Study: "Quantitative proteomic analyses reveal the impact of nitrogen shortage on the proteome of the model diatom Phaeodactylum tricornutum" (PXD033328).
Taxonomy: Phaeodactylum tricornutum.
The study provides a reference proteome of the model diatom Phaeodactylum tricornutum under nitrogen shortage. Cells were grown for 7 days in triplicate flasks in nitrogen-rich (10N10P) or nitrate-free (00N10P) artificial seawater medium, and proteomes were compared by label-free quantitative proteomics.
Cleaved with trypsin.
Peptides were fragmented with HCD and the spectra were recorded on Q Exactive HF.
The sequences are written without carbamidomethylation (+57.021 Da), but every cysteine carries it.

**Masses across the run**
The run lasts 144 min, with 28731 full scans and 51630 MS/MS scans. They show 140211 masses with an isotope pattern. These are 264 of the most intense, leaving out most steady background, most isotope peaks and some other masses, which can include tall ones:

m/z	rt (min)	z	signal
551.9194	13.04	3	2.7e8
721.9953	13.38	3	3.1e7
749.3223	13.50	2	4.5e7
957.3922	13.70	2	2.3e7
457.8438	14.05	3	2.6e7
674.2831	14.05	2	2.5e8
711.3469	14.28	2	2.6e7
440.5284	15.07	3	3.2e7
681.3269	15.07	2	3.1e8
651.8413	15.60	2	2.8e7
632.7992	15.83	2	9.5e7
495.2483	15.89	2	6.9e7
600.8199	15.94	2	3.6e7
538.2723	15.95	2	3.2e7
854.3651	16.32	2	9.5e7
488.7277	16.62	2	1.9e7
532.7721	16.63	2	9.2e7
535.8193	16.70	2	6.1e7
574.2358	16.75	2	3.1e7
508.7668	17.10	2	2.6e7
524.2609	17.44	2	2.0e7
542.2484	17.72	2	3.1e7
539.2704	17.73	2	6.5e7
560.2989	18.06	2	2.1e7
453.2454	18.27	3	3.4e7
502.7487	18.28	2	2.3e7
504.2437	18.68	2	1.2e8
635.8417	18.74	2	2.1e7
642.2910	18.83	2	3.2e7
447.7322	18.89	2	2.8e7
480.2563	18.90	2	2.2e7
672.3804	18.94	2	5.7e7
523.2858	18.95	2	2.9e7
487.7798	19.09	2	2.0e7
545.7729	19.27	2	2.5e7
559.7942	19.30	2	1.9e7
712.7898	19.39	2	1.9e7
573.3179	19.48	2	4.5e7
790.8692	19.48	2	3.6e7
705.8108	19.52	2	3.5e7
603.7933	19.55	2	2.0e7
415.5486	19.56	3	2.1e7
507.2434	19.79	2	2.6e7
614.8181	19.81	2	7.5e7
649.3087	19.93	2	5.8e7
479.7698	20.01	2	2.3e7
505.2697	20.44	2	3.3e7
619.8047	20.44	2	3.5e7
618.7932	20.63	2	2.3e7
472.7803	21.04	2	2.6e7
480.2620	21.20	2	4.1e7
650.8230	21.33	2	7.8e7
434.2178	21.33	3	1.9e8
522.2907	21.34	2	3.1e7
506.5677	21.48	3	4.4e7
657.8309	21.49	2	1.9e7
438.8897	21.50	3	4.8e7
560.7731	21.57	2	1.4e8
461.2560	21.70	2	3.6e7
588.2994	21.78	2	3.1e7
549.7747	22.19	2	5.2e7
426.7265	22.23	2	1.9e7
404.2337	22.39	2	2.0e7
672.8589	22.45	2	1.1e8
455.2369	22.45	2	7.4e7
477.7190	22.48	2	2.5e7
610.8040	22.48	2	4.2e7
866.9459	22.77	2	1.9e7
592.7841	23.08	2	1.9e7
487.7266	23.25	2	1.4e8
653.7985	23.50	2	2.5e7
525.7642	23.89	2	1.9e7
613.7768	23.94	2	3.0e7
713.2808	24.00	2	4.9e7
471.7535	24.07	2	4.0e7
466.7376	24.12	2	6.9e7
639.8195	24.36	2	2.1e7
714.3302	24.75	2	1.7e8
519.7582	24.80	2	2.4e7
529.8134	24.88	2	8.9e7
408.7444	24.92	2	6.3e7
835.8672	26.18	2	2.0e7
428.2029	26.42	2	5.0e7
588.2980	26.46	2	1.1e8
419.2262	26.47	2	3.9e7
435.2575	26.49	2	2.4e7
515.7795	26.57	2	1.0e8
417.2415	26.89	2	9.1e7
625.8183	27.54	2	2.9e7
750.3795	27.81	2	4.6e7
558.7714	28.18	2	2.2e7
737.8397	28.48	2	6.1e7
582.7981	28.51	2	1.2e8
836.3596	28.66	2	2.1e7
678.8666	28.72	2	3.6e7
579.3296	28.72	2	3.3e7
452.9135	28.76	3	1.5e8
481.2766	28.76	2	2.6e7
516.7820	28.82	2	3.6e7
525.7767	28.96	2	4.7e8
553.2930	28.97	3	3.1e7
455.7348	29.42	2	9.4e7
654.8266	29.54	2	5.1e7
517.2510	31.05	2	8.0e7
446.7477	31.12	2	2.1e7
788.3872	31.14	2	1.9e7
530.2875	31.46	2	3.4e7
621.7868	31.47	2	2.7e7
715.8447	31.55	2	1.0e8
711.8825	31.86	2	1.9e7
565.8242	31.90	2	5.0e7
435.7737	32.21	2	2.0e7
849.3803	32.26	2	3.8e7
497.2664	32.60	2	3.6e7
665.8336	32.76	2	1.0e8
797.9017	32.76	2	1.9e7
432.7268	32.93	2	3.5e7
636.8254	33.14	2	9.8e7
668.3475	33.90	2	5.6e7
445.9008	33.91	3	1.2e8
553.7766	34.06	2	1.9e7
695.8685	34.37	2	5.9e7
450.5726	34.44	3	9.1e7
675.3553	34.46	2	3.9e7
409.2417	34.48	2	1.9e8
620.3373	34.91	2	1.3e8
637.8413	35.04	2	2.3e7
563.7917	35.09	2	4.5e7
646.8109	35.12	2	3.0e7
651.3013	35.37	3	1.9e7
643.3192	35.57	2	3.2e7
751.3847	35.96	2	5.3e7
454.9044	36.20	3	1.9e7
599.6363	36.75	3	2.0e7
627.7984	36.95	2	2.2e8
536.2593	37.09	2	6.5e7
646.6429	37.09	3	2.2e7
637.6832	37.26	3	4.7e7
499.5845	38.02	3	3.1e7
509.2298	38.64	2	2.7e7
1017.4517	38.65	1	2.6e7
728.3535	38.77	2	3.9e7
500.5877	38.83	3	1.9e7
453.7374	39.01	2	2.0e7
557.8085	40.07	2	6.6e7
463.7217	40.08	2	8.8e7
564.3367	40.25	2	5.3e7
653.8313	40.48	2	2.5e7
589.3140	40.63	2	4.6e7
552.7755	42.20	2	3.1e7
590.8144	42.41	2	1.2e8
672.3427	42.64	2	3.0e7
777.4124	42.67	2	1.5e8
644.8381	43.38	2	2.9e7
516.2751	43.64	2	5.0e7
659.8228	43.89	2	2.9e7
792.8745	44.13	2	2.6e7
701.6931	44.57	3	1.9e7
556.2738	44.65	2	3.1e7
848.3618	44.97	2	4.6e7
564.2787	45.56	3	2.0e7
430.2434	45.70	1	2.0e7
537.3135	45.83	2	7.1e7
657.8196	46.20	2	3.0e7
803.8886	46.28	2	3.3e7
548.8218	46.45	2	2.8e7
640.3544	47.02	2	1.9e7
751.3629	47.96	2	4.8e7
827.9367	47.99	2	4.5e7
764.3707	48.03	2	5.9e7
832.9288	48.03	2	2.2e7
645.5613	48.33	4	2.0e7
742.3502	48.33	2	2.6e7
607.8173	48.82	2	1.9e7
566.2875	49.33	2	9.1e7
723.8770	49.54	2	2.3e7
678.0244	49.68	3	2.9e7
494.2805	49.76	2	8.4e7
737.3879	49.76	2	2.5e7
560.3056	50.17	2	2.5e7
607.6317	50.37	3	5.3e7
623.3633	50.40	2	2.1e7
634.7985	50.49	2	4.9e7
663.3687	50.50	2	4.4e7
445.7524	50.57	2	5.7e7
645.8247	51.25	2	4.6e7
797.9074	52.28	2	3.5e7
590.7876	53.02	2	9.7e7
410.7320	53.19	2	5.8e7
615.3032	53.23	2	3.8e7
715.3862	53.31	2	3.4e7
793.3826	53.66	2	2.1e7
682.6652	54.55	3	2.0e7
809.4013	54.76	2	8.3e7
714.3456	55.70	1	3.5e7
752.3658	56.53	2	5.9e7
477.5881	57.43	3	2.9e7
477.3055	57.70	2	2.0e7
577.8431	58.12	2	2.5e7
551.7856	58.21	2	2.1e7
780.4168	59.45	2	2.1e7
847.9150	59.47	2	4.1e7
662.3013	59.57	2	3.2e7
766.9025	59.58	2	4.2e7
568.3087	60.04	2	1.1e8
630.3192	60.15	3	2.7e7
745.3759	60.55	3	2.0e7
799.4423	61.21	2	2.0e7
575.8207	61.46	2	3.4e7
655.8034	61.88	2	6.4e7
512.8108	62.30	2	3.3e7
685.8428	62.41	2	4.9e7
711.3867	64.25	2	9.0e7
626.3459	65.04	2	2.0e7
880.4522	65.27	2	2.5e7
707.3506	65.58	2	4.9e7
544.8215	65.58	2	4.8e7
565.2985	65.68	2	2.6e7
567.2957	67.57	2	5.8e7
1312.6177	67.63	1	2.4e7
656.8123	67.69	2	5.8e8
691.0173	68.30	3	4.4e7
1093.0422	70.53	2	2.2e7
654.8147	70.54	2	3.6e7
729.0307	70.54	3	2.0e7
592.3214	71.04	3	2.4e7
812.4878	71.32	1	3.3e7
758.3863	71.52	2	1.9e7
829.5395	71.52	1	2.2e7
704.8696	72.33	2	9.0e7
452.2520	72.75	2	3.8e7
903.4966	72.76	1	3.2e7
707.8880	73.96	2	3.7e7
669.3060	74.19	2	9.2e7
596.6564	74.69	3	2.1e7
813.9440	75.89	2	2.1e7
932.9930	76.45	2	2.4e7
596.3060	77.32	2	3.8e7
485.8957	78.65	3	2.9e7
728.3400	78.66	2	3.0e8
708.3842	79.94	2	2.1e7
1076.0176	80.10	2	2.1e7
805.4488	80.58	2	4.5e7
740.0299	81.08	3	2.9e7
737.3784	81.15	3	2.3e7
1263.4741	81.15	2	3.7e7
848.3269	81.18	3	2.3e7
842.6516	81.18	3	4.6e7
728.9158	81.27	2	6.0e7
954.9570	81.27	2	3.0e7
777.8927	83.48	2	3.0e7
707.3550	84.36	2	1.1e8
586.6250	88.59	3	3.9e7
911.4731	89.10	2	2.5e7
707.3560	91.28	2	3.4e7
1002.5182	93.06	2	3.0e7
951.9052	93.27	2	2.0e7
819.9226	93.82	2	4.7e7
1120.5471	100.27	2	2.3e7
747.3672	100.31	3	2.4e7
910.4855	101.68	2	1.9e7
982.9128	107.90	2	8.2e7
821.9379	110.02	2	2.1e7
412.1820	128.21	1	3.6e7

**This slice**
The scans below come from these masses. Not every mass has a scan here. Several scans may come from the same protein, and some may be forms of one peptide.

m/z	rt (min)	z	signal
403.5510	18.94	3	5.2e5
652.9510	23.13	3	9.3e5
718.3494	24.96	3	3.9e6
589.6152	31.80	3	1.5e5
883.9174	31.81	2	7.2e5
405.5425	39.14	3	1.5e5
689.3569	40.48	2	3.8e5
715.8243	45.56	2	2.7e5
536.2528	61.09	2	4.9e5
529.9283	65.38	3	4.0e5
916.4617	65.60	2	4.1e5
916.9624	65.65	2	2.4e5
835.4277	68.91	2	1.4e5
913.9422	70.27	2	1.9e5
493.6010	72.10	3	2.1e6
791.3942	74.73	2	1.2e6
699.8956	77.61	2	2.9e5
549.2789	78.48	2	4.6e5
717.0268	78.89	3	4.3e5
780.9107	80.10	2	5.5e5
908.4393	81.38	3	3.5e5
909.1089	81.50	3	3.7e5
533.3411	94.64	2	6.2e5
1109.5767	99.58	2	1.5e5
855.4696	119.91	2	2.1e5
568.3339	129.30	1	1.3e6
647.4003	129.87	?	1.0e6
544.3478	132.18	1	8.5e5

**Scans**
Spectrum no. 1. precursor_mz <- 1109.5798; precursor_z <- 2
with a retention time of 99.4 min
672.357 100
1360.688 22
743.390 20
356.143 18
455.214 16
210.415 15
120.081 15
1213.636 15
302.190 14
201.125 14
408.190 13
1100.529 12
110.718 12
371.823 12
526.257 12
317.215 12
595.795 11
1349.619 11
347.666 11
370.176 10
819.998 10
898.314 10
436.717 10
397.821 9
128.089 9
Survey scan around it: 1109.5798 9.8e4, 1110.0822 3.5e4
Ranked matches:
1. LTGPSTTTVFLEDLAPEEVAK	90%
From: Ubiquitin carboxyl-terminal hydrolase (PHATRDRAFT_29340, B7G630)
Identified fragments: 317.215 y3, 672.357 y6, 743.390 y7, 1100.529 y10, 1213.636 y11, 1360.688 y12, 201.125 y2-NH3, 356.143 PEE internal, 455.214 PEEV internal, 120.081 F immonium

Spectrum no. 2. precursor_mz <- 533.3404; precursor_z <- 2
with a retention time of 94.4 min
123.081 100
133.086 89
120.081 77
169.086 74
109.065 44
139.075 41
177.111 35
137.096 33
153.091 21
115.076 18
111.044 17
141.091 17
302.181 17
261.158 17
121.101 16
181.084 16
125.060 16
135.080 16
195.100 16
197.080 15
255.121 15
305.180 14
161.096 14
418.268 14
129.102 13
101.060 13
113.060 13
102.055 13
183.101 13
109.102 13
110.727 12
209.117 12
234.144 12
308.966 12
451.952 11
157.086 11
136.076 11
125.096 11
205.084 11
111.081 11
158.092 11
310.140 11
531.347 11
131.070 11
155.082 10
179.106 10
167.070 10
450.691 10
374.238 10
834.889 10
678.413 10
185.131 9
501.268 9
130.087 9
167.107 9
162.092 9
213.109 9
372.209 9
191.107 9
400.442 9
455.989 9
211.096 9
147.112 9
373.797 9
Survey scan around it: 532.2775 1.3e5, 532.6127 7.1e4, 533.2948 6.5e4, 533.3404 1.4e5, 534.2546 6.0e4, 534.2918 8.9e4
Ranked matches: unidentified

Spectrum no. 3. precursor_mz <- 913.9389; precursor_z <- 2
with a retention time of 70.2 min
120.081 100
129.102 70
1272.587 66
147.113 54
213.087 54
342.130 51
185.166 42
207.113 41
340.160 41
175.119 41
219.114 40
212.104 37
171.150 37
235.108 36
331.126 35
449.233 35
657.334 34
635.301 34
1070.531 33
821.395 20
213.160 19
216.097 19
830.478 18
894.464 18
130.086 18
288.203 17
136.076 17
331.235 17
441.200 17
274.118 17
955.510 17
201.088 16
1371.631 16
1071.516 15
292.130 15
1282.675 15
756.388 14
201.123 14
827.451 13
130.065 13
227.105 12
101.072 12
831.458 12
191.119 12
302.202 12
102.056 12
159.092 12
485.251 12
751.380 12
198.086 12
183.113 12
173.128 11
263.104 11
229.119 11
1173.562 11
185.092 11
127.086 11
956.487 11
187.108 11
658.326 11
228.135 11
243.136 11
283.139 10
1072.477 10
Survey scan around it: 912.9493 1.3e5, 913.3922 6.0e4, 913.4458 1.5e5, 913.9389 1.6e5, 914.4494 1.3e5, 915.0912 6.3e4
Ranked matches:
1. IPDEVSDDQAVATYFR isolated at M+1	98%
From: Thioredoxin domain-containing protein (PHATRDRAFT_49153, B7G9N6)
Identified fragments: 175.119 y1, 485.251 y3, 657.334 y5, 827.451 y7, 955.510 y8, 1070.531 y9, 1272.587 y11, 1371.631 y12, 342.130 PDE internal, 441.200 PDEV internal, 101.072 Q immonium, 102.056 E immonium, 120.081 F immonium, 136.076 Y immonium

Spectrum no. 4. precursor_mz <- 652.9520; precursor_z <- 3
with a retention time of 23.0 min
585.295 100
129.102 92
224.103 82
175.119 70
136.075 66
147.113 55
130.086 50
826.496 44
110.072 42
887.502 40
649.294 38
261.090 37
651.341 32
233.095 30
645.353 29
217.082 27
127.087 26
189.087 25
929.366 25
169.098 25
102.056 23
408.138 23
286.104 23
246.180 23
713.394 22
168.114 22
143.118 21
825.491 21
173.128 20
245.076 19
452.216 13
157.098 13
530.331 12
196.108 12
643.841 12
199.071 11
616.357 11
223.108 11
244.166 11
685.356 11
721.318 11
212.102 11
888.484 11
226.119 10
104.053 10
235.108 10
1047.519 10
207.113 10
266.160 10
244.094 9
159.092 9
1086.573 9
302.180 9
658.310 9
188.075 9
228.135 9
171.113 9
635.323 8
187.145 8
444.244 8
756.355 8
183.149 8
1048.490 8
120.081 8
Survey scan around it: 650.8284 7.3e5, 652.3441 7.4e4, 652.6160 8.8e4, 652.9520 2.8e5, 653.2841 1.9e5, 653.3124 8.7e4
Ranked matches: not identified

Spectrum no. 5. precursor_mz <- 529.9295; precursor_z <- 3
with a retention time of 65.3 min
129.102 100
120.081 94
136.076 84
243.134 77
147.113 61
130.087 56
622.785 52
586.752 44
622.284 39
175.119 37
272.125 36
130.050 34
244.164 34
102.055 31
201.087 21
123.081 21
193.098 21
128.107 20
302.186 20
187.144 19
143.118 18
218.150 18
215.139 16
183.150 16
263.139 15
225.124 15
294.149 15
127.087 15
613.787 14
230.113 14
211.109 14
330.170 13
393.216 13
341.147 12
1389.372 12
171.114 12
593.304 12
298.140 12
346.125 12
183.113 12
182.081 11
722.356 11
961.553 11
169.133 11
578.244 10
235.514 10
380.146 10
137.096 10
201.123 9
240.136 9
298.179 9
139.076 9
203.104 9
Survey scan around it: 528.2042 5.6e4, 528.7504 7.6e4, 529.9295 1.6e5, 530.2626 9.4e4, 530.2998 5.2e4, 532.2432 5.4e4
Ranked matches: none found

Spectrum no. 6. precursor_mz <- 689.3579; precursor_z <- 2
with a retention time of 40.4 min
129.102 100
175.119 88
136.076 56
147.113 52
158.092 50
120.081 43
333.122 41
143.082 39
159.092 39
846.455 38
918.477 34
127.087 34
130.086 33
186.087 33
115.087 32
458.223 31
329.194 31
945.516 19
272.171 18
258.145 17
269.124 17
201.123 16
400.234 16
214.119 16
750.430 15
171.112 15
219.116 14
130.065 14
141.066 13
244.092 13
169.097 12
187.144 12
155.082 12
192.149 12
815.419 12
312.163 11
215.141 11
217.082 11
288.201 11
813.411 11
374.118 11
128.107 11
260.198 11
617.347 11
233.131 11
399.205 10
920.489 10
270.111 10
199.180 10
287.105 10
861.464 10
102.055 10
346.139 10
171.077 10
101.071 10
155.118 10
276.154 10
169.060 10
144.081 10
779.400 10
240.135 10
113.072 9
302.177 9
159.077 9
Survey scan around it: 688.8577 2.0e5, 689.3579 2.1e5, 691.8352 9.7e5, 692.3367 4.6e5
Ranked matches:
1. NAM[Oxidation]VVTQDLIEK isolated at M+1	99%
From: phosphoribosylformylglycinamidine synthase (PHATRDRAFT_17772, B7FQE5)
Identified fragments: 147.113 y1, 276.154 y2, 617.347 y5, 846.455 y7, 945.516 y8, 186.087 b2, 333.122 b3, 129.102 y1-H2O, 130.086 y1-NH3, 258.145 y2-H2O, 169.060 b2-NH3, 269.124 b3-CH4SO, 158.092 a2, 458.223 TQDL internal, 101.071 Q immonium, 102.055 E immonium

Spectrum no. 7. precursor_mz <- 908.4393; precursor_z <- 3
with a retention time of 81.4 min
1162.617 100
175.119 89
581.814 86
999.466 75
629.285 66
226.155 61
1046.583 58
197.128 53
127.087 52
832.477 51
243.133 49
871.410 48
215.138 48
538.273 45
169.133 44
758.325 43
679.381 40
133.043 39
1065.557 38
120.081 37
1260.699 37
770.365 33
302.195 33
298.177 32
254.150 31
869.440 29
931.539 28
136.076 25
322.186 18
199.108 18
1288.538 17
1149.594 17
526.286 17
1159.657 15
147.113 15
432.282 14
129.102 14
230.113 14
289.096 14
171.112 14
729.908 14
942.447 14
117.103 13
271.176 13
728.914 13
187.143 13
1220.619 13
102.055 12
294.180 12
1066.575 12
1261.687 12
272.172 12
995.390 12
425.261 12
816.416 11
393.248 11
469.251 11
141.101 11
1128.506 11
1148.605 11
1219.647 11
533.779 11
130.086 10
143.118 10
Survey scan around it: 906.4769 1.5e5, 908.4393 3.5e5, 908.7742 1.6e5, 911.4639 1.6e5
Ranked matches:
1. LEETLTCDEVELEPPVVTEDLHR	90%
From: Ubiquitin carboxyl-terminal hydrolase (PHATRDRAFT_29340, B7G630)
Identified fragments: 175.119 y1, 425.261 y3, 869.440 y7, 1065.557 y9, 1162.617 y10, 581.814 y10(2+), 243.133 b2, 215.138 a2, 294.180 PPV internal, 393.248 PPVV internal, 526.286 PVVTE internal, 102.055 E immonium, 133.043 C(cam) immonium

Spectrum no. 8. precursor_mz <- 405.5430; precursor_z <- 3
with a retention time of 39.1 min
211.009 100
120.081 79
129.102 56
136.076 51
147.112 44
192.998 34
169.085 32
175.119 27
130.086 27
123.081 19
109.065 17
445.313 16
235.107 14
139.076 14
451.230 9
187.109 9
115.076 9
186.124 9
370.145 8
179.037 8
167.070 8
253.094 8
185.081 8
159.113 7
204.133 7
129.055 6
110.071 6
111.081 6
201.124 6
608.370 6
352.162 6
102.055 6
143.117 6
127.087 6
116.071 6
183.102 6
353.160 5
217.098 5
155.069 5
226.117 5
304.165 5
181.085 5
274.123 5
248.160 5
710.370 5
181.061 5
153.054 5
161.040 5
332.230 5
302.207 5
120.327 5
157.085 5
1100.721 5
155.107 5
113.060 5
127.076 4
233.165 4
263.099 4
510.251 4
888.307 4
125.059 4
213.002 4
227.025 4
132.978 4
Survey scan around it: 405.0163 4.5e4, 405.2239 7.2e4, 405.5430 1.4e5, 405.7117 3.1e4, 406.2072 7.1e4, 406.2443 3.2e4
Ranked matches:
1. EDVDFYLGKK isolated at M+1	75%
Identified fragments: 147.112 y1, 332.230 y3, 445.313 y4, 608.370 y5, 129.102 y1-H2O, 130.086 y1-NH3, 102.055 a1, 120.081 F immonium, 136.076 Y immonium

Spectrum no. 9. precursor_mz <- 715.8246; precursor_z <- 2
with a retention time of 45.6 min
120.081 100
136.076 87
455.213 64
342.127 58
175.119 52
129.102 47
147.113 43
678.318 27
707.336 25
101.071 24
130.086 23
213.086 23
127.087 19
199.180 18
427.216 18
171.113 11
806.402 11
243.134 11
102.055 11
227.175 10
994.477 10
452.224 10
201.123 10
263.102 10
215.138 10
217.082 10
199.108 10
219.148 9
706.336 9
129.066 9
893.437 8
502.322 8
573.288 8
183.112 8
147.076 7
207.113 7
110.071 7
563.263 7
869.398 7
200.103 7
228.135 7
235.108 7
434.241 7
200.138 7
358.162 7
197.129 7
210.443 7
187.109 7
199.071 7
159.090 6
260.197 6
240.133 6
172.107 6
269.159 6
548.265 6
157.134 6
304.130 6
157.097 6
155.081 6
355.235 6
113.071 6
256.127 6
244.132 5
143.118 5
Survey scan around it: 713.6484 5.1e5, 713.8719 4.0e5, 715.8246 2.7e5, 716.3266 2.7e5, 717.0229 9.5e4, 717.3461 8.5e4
Ranked matches:
1. SSFDTSVGTDTWK	99%
From: phosphoribosylformylglycinamidine synthase (PHATRDRAFT_17772, B7FQE5)
Identified fragments: 147.113 y1, 434.241 y3, 707.336 y6, 806.402 y7, 893.437 y8, 994.477 y9, 129.102 y1-H2O, 130.086 y1-NH3, 304.130 b3-H2O, 147.076 a2, 120.081 F immonium, 159.090 W immonium

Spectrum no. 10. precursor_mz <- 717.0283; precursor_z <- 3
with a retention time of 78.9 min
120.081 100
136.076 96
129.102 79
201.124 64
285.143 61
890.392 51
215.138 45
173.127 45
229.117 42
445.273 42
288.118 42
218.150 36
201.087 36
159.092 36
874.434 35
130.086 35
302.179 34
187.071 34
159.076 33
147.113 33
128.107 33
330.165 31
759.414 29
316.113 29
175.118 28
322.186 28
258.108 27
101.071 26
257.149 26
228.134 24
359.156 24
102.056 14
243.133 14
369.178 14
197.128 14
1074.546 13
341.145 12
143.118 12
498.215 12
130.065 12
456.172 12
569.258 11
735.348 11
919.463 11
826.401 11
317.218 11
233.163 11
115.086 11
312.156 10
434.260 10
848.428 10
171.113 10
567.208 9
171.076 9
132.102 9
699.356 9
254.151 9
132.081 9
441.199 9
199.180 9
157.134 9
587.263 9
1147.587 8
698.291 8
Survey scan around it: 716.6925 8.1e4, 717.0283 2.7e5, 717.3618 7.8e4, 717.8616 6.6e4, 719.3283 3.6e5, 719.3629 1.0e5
Ranked matches:
1. GVM[Oxidation]KDDLDLASLDWQGAVAK isolated at M+1	90%
From: Ubiquitin carboxyl-terminal hydrolase (PHATRDRAFT_29340, B7G630)
Identified fragments: 147.113 y1, 218.150 y2, 317.218 y3, 445.273 y5, 759.414 y7, 874.434 y8, 890.392 b8, 130.086 y1-NH3, 201.124 y2-NH3, 129.102 a2, 228.134 GAV internal, 359.156 KDD internal, 101.071 Q immonium, 159.092 W immonium

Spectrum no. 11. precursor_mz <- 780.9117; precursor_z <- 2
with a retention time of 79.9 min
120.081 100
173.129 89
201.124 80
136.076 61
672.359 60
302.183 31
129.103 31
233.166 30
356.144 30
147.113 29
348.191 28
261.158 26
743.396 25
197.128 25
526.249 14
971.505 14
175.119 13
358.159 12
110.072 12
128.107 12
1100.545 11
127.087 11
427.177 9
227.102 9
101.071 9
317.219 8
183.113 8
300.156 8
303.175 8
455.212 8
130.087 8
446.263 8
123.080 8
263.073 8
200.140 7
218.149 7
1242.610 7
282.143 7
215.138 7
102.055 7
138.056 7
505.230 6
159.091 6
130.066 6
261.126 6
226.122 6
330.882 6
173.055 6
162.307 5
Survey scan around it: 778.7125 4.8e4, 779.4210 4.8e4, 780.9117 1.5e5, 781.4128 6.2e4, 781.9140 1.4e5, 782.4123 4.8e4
Against scan 1, the neutral mass is about 657.34 Da lighter. Shared peaks include scan 1's y3, y6, y7 and y10.
Ranked matches:
1. TVFLEDLAPEEVAK	99%
From: Ubiquitin carboxyl-terminal hydrolase (PHATRDRAFT_29340, B7G630)
Identified fragments: 147.113 y1, 218.149 y2, 317.219 y3, 446.263 y4, 672.359 y6, 743.396 y7, 971.505 y9, 1100.545 y10, 201.124 b2, 348.191 b3, 129.103 y1-H2O, 130.087 y1-NH3, 200.140 y2-H2O, 183.113 b2-H2O, 173.129 a2, 227.102 PE internal, 233.166 FL-CO internal, 261.158 FL internal, 300.156 DLA internal, 356.144 PEE internal, 358.159 LED internal, 455.212 PEEV internal, 505.230 FLED internal, 526.249 PEEVA internal, 102.055 E immonium, 120.081 F immonium

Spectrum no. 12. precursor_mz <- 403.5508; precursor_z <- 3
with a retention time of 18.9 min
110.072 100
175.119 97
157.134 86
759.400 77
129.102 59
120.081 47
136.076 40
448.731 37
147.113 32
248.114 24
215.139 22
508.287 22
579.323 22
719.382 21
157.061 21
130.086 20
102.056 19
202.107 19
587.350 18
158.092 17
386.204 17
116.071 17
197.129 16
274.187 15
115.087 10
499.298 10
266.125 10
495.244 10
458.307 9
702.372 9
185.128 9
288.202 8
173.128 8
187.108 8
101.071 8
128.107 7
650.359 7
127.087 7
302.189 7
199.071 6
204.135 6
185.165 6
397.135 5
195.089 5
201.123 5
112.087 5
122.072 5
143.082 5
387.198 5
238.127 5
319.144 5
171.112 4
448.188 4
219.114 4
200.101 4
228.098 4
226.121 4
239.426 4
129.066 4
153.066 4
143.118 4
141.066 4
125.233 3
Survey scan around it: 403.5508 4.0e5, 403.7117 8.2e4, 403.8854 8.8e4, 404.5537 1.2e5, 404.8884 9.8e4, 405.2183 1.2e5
Ranked matches:
1. ALGAHGDEALVR	99%
From: Fe2OG dioxygenase domain-containing protein (PHATR_44178, B5Y5L3)
Identified fragments: 175.119 y1, 274.187 y2, 458.307 y4, 587.350 y5, 702.372 y6, 759.400 y7, 448.731 y8(2+), 185.128 b2, 158.092 y1-NH3, 157.134 a2, 101.071 GA-CO internal, 129.066 GA internal, 143.118 LG-CO internal, 171.112 LG internal, 195.089 HG internal, 266.125 GAH internal, 102.056 E immonium, 110.072 H immonium, 112.087 R-NH3 immonium

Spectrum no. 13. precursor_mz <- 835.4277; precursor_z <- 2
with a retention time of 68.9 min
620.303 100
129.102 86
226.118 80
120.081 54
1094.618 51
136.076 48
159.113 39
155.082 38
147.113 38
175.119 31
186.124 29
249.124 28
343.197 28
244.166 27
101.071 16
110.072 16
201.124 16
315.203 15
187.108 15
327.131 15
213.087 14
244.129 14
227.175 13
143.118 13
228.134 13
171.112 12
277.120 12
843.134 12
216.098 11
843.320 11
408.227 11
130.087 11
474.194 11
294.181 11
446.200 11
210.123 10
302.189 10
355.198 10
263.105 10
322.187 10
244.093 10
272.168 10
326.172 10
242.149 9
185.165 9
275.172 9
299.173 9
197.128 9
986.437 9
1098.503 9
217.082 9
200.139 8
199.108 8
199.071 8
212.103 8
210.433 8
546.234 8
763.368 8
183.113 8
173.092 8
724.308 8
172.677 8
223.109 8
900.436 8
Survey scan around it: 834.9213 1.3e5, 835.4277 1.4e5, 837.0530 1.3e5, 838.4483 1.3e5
Ranked matches:
1. ATAVQVLSYDPDNFK isolated at M+2	90%
From: peptidylprolyl isomerase (PTTT1_LOCUS7101, A0A8J9T6F8)
Identified fragments: 147.113 y1, 294.181 y2, 408.227 y3, 620.303 y5, 1098.503 y9, 173.092 b2, 244.129 b3, 343.197 b4, 129.102 y1-H2O, 130.087 y1-NH3, 155.082 b2-H2O, 226.118 b3-H2O, 315.203 a4, 299.173 AVQ internal, 327.131 PDN internal, 474.194 PDNF internal, 101.071 Q immonium, 120.081 F immonium, 136.076 Y immonium

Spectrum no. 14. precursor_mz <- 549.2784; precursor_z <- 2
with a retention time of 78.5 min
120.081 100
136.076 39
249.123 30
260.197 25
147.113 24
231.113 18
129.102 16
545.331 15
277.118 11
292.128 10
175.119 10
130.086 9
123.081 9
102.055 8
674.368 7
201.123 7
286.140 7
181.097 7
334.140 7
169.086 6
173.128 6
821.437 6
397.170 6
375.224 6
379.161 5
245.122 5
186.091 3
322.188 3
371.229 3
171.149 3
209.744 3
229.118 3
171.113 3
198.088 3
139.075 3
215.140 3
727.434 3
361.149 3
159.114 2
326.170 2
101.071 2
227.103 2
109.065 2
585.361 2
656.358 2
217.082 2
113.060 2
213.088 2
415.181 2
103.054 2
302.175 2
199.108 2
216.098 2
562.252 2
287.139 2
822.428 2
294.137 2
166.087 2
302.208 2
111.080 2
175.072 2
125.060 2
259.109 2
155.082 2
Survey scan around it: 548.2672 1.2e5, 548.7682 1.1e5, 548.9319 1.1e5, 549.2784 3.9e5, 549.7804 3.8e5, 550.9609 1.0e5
Ranked matches:
1. EFFEGLDLK	99%
From: Fe2OG dioxygenase domain-containing protein (PHATR_44178, B5Y5L3)
Identified fragments: 147.113 y1, 260.197 y2, 375.224 y3, 545.331 y5, 674.368 y6, 821.437 y7, 277.118 b2, 129.102 y1-H2O, 130.086 y1-NH3, 656.358 y6-H2O, 259.109 b2-H2O, 102.055 a1, 249.123 a2, 171.113 GL internal, 201.123 LD-CO internal, 229.118 LD internal, 286.140 GLD internal, 334.140 FEG internal, 415.181 EGLD internal, 120.081 F immonium

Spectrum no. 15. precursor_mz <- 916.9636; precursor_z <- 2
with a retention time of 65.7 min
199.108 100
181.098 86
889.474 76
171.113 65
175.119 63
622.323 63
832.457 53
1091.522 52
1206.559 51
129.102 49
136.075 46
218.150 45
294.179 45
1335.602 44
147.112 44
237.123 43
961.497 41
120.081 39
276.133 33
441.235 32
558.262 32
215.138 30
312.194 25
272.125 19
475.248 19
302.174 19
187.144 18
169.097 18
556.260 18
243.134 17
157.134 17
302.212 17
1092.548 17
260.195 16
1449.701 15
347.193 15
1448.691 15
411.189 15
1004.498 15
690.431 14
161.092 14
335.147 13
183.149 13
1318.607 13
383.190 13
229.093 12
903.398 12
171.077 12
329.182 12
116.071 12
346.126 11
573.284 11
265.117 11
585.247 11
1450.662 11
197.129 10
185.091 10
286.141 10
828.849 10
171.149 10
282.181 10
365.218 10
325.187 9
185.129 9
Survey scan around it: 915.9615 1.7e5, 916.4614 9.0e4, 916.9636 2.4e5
Ranked matches:
1. LAPTLEDSDGPIFQEAK isolated at M+2	99%
From: peptidylprolyl isomerase (PTTT1_LOCUS7101, A0A8J9T6F8)
Identified fragments: 147.112 y1, 218.150 y2, 347.193 y3, 475.248 y4, 622.323 y5, 832.457 y7, 889.474 y8, 1004.498 y9, 1091.522 y10, 1206.559 y11, 1335.602 y12, 1448.691 y13, 185.129 b2, 282.181 b3, 129.102 y1-H2O, 329.182 y3-H2O, 365.218 b4-H2O, 157.134 a2, 294.179 PTL-H2O internal, 312.194 PTL internal, 383.190 DGPI internal, 441.235 PTLE internal, 556.260 PTLED internal, 120.081 F immonium, 1449.701 y13 M+1

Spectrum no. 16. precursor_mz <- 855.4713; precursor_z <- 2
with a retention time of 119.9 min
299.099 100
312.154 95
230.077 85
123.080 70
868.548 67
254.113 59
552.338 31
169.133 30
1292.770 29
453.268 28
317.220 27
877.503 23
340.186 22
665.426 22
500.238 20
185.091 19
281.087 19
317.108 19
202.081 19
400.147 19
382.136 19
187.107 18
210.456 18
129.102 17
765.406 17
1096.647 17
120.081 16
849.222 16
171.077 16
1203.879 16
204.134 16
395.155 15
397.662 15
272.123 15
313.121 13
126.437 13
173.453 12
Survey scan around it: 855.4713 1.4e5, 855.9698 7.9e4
Ranked matches:
1. DNSTPVDLPLELVLGK	90%
From: phosphoribosylformylglycinamidine synthase (PHATRDRAFT_17772, B7FQE5)
Identified fragments: 204.134 y2, 317.220 y3, 868.548 y8, 1096.647 y10, 1292.770 y12, 230.077 b2, 317.108 b3, 129.102 y1-H2O, 187.107 y2-NH3, 299.099 b3-H2O, 400.147 b4-H2O, 202.081 a2, 312.154 PVD internal, 340.186 PLE internal, 453.268 LPLE internal, 552.338 PLELV internal, 665.426 PLELVL internal

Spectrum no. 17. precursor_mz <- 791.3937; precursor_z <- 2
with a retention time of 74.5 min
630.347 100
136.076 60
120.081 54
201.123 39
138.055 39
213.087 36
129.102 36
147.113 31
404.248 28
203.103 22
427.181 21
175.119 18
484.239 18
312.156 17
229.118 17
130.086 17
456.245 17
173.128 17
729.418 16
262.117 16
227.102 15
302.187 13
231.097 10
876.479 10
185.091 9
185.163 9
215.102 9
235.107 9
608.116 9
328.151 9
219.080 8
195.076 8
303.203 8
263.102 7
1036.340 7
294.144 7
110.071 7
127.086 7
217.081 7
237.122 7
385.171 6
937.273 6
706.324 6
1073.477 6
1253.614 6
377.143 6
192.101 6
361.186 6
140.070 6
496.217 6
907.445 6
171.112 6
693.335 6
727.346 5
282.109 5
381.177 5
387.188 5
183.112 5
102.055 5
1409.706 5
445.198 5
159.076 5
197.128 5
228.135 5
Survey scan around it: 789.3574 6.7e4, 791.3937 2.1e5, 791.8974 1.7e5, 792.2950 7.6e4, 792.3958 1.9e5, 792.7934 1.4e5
Ranked matches:
1. ETVDFNFVPETGVK	99%
From: Ubiquitin carboxyl-terminal hydrolase (PHATRDRAFT_29340, B7G630)
Identified fragments: 147.113 y1, 303.203 y3, 404.248 y4, 630.347 y6, 729.418 y7, 876.479 y8, 231.097 b2, 445.198 b4, 129.102 y1-H2O, 130.086 y1-NH3, 213.087 b2-H2O, 312.156 b3-H2O, 427.181 b4-H2O, 102.055 a1, 203.103 a2, 159.076 TG internal, 173.128 TV-CO internal, 183.112 TV-H2O internal, 197.128 VP internal, 201.123 TV internal, 215.102 VD internal, 227.102 PE internal, 235.107 DF-CO internal, 262.117 FN internal, 263.102 DF internal, 328.151 PET internal, 361.186 NFV internal, 377.143 DFN internal, 385.171 PETG internal, 387.188 ETGV internal, 484.239 PETGV internal, 120.081 F immonium

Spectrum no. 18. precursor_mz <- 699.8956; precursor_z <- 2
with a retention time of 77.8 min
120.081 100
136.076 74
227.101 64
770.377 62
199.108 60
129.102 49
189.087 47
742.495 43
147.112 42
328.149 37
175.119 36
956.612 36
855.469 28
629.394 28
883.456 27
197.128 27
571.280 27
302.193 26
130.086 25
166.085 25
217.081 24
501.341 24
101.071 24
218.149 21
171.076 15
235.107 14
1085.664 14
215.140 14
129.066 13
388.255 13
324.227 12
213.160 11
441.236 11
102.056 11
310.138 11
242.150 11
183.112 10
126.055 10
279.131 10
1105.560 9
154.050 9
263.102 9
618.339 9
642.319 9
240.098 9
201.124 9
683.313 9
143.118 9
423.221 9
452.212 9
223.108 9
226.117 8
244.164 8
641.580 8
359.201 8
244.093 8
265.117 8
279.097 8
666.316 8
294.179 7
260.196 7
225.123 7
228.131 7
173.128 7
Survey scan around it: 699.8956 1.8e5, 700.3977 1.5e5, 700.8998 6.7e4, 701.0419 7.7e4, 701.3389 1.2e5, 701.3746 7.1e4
Ranked matches:
1. SEPETLIQLGLAK	99%
From: peptidylprolyl isomerase (PTTT1_LOCUS7101, A0A8J9T6F8)
Identified fragments: 147.112 y1, 218.149 y2, 388.255 y4, 501.341 y5, 629.394 y6, 742.495 y7, 956.612 y9, 1085.664 y10, 217.081 b2, 129.102 y1-H2O, 130.086 y1-NH3, 201.124 y2-NH3, 189.087 a2, 242.150 GLA internal, 310.138 PET-H2O internal, 328.149 PET internal, 441.236 PETL internal, 101.071 Q immonium, 102.056 E immonium

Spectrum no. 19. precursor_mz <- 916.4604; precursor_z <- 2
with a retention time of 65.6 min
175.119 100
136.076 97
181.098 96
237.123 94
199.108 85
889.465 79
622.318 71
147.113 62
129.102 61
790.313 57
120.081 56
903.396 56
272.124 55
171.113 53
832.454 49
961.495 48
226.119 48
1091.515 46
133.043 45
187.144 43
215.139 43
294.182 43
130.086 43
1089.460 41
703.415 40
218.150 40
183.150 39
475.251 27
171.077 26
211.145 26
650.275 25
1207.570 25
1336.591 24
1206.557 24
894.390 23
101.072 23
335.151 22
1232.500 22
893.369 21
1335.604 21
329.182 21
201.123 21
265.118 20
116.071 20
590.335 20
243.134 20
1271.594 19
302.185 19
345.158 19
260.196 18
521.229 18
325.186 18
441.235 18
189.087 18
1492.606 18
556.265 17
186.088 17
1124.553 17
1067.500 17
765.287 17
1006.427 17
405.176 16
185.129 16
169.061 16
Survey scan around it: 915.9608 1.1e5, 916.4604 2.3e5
Ranked matches:
1. LAPTLEDSDGPIFQEAK isolated at M+1	99%
From: peptidylprolyl isomerase (PTTT1_LOCUS7101, A0A8J9T6F8)
Identified fragments: 147.113 y1, 218.150 y2, 475.251 y4, 622.318 y5, 832.454 y7, 1206.557 y11, 1335.604 y12, 185.129 b2, 129.102 y1-H2O, 130.086 y1-NH3, 201.123 y2-NH3, 329.182 y3-H2O, 405.176 FQE internal, 441.235 PTLE internal, 556.265 PTLED internal, 101.072 Q immonium, 120.081 F immonium, 1207.570 y11 M+1

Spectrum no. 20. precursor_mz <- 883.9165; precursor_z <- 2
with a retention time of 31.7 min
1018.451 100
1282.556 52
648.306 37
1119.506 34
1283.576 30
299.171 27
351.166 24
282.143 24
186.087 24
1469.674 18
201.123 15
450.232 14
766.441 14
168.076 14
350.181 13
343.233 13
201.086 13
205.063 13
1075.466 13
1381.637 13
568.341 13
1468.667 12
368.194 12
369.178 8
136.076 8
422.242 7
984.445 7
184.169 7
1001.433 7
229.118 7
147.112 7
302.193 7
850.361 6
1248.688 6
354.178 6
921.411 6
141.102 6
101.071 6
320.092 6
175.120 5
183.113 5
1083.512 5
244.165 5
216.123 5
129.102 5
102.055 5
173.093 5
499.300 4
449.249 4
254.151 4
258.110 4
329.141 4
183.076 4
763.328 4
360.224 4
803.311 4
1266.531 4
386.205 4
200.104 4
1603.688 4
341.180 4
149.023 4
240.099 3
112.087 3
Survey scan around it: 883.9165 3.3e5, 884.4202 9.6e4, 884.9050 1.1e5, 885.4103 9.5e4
Ranked matches:
1. QGLSVYTPASDSNTGNR	99%
From: Ubiquitin carboxyl-terminal hydrolase (PHATRDRAFT_29340, B7G630)
Identified fragments: 175.120 y1, 648.306 y6, 763.328 y7, 850.361 y8, 921.411 y9, 1018.451 y10, 1119.506 y11, 1282.556 y12, 1381.637 y13, 1468.667 y14, 186.087 b2, 299.171 b3, 386.205 b4, 1001.433 y10-NH3, 168.076 b2-H2O, 282.143 b3-NH3, 368.194 b4-H2O, 369.178 b4-NH3, 101.071 a1, 183.113 LS-H2O internal, 201.123 LS internal, 112.087 R-NH3 immonium, 136.076 Y immonium, 1469.674 y14 M+1

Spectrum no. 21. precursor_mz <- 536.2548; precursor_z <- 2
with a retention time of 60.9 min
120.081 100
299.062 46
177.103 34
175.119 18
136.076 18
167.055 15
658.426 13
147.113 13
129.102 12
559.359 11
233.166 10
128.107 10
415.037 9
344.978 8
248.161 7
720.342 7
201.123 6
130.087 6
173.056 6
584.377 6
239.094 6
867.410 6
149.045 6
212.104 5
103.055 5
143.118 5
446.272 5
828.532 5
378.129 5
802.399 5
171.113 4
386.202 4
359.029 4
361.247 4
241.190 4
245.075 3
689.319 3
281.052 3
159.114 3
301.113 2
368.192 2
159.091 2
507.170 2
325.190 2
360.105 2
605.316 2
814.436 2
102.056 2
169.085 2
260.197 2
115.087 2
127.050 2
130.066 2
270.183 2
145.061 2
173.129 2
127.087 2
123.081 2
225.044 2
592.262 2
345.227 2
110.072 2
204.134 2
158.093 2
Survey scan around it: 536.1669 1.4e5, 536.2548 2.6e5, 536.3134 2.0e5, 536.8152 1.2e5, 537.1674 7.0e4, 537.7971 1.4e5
Ranked matches:
1. GFFDDELTK	99%
From: Fe2OG dioxygenase domain-containing protein (PHATR_44178, B5Y5L3)
Identified fragments: 147.113 y1, 248.161 y2, 361.247 y3, 605.316 y5, 720.342 y6, 867.410 y7, 129.102 y1-H2O, 130.087 y1-NH3, 177.103 a2, 360.105 DDE internal, 378.129 FDD internal, 507.170 FDDE internal, 102.056 E immonium, 120.081 F immonium

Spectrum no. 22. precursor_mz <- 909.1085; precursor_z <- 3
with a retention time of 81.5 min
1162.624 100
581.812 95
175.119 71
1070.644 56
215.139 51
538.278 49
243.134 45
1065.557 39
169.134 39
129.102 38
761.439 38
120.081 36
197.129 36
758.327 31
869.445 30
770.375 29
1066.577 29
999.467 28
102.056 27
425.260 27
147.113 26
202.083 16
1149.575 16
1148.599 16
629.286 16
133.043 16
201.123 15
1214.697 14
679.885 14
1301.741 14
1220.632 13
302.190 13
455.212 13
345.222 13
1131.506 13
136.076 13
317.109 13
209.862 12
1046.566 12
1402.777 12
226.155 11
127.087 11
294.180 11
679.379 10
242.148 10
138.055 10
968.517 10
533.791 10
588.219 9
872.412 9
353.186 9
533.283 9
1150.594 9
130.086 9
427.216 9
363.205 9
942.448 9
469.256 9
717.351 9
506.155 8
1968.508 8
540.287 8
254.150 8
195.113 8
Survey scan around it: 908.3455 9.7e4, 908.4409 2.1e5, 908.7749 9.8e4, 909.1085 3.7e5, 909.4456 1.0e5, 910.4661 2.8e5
Ranked matches:
1. LEETLTCDEVELEPPVVTEDLHR isolated at M+2	90%
From: Ubiquitin carboxyl-terminal hydrolase (PHATRDRAFT_29340, B7G630)
Identified fragments: 175.119 y1, 425.260 y3, 540.287 y4, 770.375 y6, 869.445 y7, 968.517 y8, 1065.557 y9, 533.283 y9(2+), 1162.624 y10, 581.812 y10(2+), 243.134 b2, 455.212 b4-H2O, 215.139 a2, 294.180 PPV internal, 506.155 TCDE internal, 102.056 E immonium, 133.043 C(cam) immonium

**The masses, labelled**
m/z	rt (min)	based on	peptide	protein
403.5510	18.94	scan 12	ALGAHGDEALVR	Fe2OG dioxygenase domain-containing protein (B5Y5L3)
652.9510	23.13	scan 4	not assigned	-
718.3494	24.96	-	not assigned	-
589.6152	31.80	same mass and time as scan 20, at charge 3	QGLSVYTPASDSNTGNR	Ubiquitin carboxyl-terminal hydrolase (B7G630)
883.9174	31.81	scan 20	QGLSVYTPASDSNTGNR	Ubiquitin carboxyl-terminal hydrolase (B7G630)
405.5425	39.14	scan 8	EDVDFYLGKK isolated at M+1 (uncertain)	-
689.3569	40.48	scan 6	NAM[Oxidation]VVTQDLIEK isolated at M+1	phosphoribosylformylglycinamidine synthase (B7FQE5)
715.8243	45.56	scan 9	SSFDTSVGTDTWK	phosphoribosylformylglycinamidine synthase (B7FQE5)
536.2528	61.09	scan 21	GFFDDELTK	Fe2OG dioxygenase domain-containing protein (B5Y5L3)
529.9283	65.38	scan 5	not assigned	-
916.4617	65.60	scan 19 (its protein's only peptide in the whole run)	LAPTLEDSDGPIFQEAK isolated at M+1	peptidylprolyl isomerase (A0A8J9T6F8) (rests on one peptide)
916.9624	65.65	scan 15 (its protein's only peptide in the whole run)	LAPTLEDSDGPIFQEAK isolated at M+2	peptidylprolyl isomerase (A0A8J9T6F8) (rests on one peptide)
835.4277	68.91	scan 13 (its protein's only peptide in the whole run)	ATAVQVLSYDPDNFK isolated at M+2	peptidylprolyl isomerase (A0A8J9T6F8) (rests on one peptide)
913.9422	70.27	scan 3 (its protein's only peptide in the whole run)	IPDEVSDDQAVATYFR isolated at M+1	Thioredoxin domain-containing protein (B7G9N6) (rests on one peptide)
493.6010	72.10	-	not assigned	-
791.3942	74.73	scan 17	ETVDFNFVPETGVK	Ubiquitin carboxyl-terminal hydrolase (B7G630)
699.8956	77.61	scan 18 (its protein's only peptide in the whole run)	SEPETLIQLGLAK	peptidylprolyl isomerase (A0A8J9T6F8) (rests on one peptide)
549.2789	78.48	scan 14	EFFEGLDLK	Fe2OG dioxygenase domain-containing protein (B5Y5L3)
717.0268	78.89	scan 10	GVM[Oxidation]KDDLDLASLDWQGAVAK isolated at M+1	Ubiquitin carboxyl-terminal hydrolase (B7G630)
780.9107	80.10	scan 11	TVFLEDLAPEEVAK	Ubiquitin carboxyl-terminal hydrolase (B7G630)
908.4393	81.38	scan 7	LEETLTCDEVELEPPVVTEDLHR	Ubiquitin carboxyl-terminal hydrolase (B7G630)
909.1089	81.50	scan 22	LEETLTCDEVELEPPVVTEDLHR isolated at M+2	Ubiquitin carboxyl-terminal hydrolase (B7G630)
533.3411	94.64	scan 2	not assigned	-
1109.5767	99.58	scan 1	LTGPSTTTVFLEDLAPEEVAK	Ubiquitin carboxyl-terminal hydrolase (B7G630)
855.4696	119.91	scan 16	DNSTPVDLPLELVLGK	phosphoribosylformylglycinamidine synthase (B7FQE5)
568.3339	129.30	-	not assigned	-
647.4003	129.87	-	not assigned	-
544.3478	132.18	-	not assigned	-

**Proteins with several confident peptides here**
- Scans 1, 7, 10, 11, 17, 20 and 22: 6 peptides of Ubiquitin carboxyl-terminal hydrolase (PHATRDRAFT_29340, B7G630). These scans cover residues 14-27, 56-75, 92-112, 143-159 and 242-264 of its 499 residues.
- Scans 6, 9 and 16: 3 peptides of phosphoribosylformylglycinamidine synthase (PHATRDRAFT_17772, B7FQE5). These scans cover residues 80-92, 609-624 and 879-890 of its 1313 residues.
- Scans 12, 14 and 21: 3 peptides of Fe2OG dioxygenase domain-containing protein (PHATR_44178, B5Y5L3). These scans cover residues 60-68, 82-90 and 161-172 of its 378 residues.
- Scans 13, 15, 18 and 19: 3 peptides of peptidylprolyl isomerase (PTTT1_LOCUS7101, A0A8J9T6F8). These scans cover residues 28-44, 116-128 and 203-217 of its 382 residues.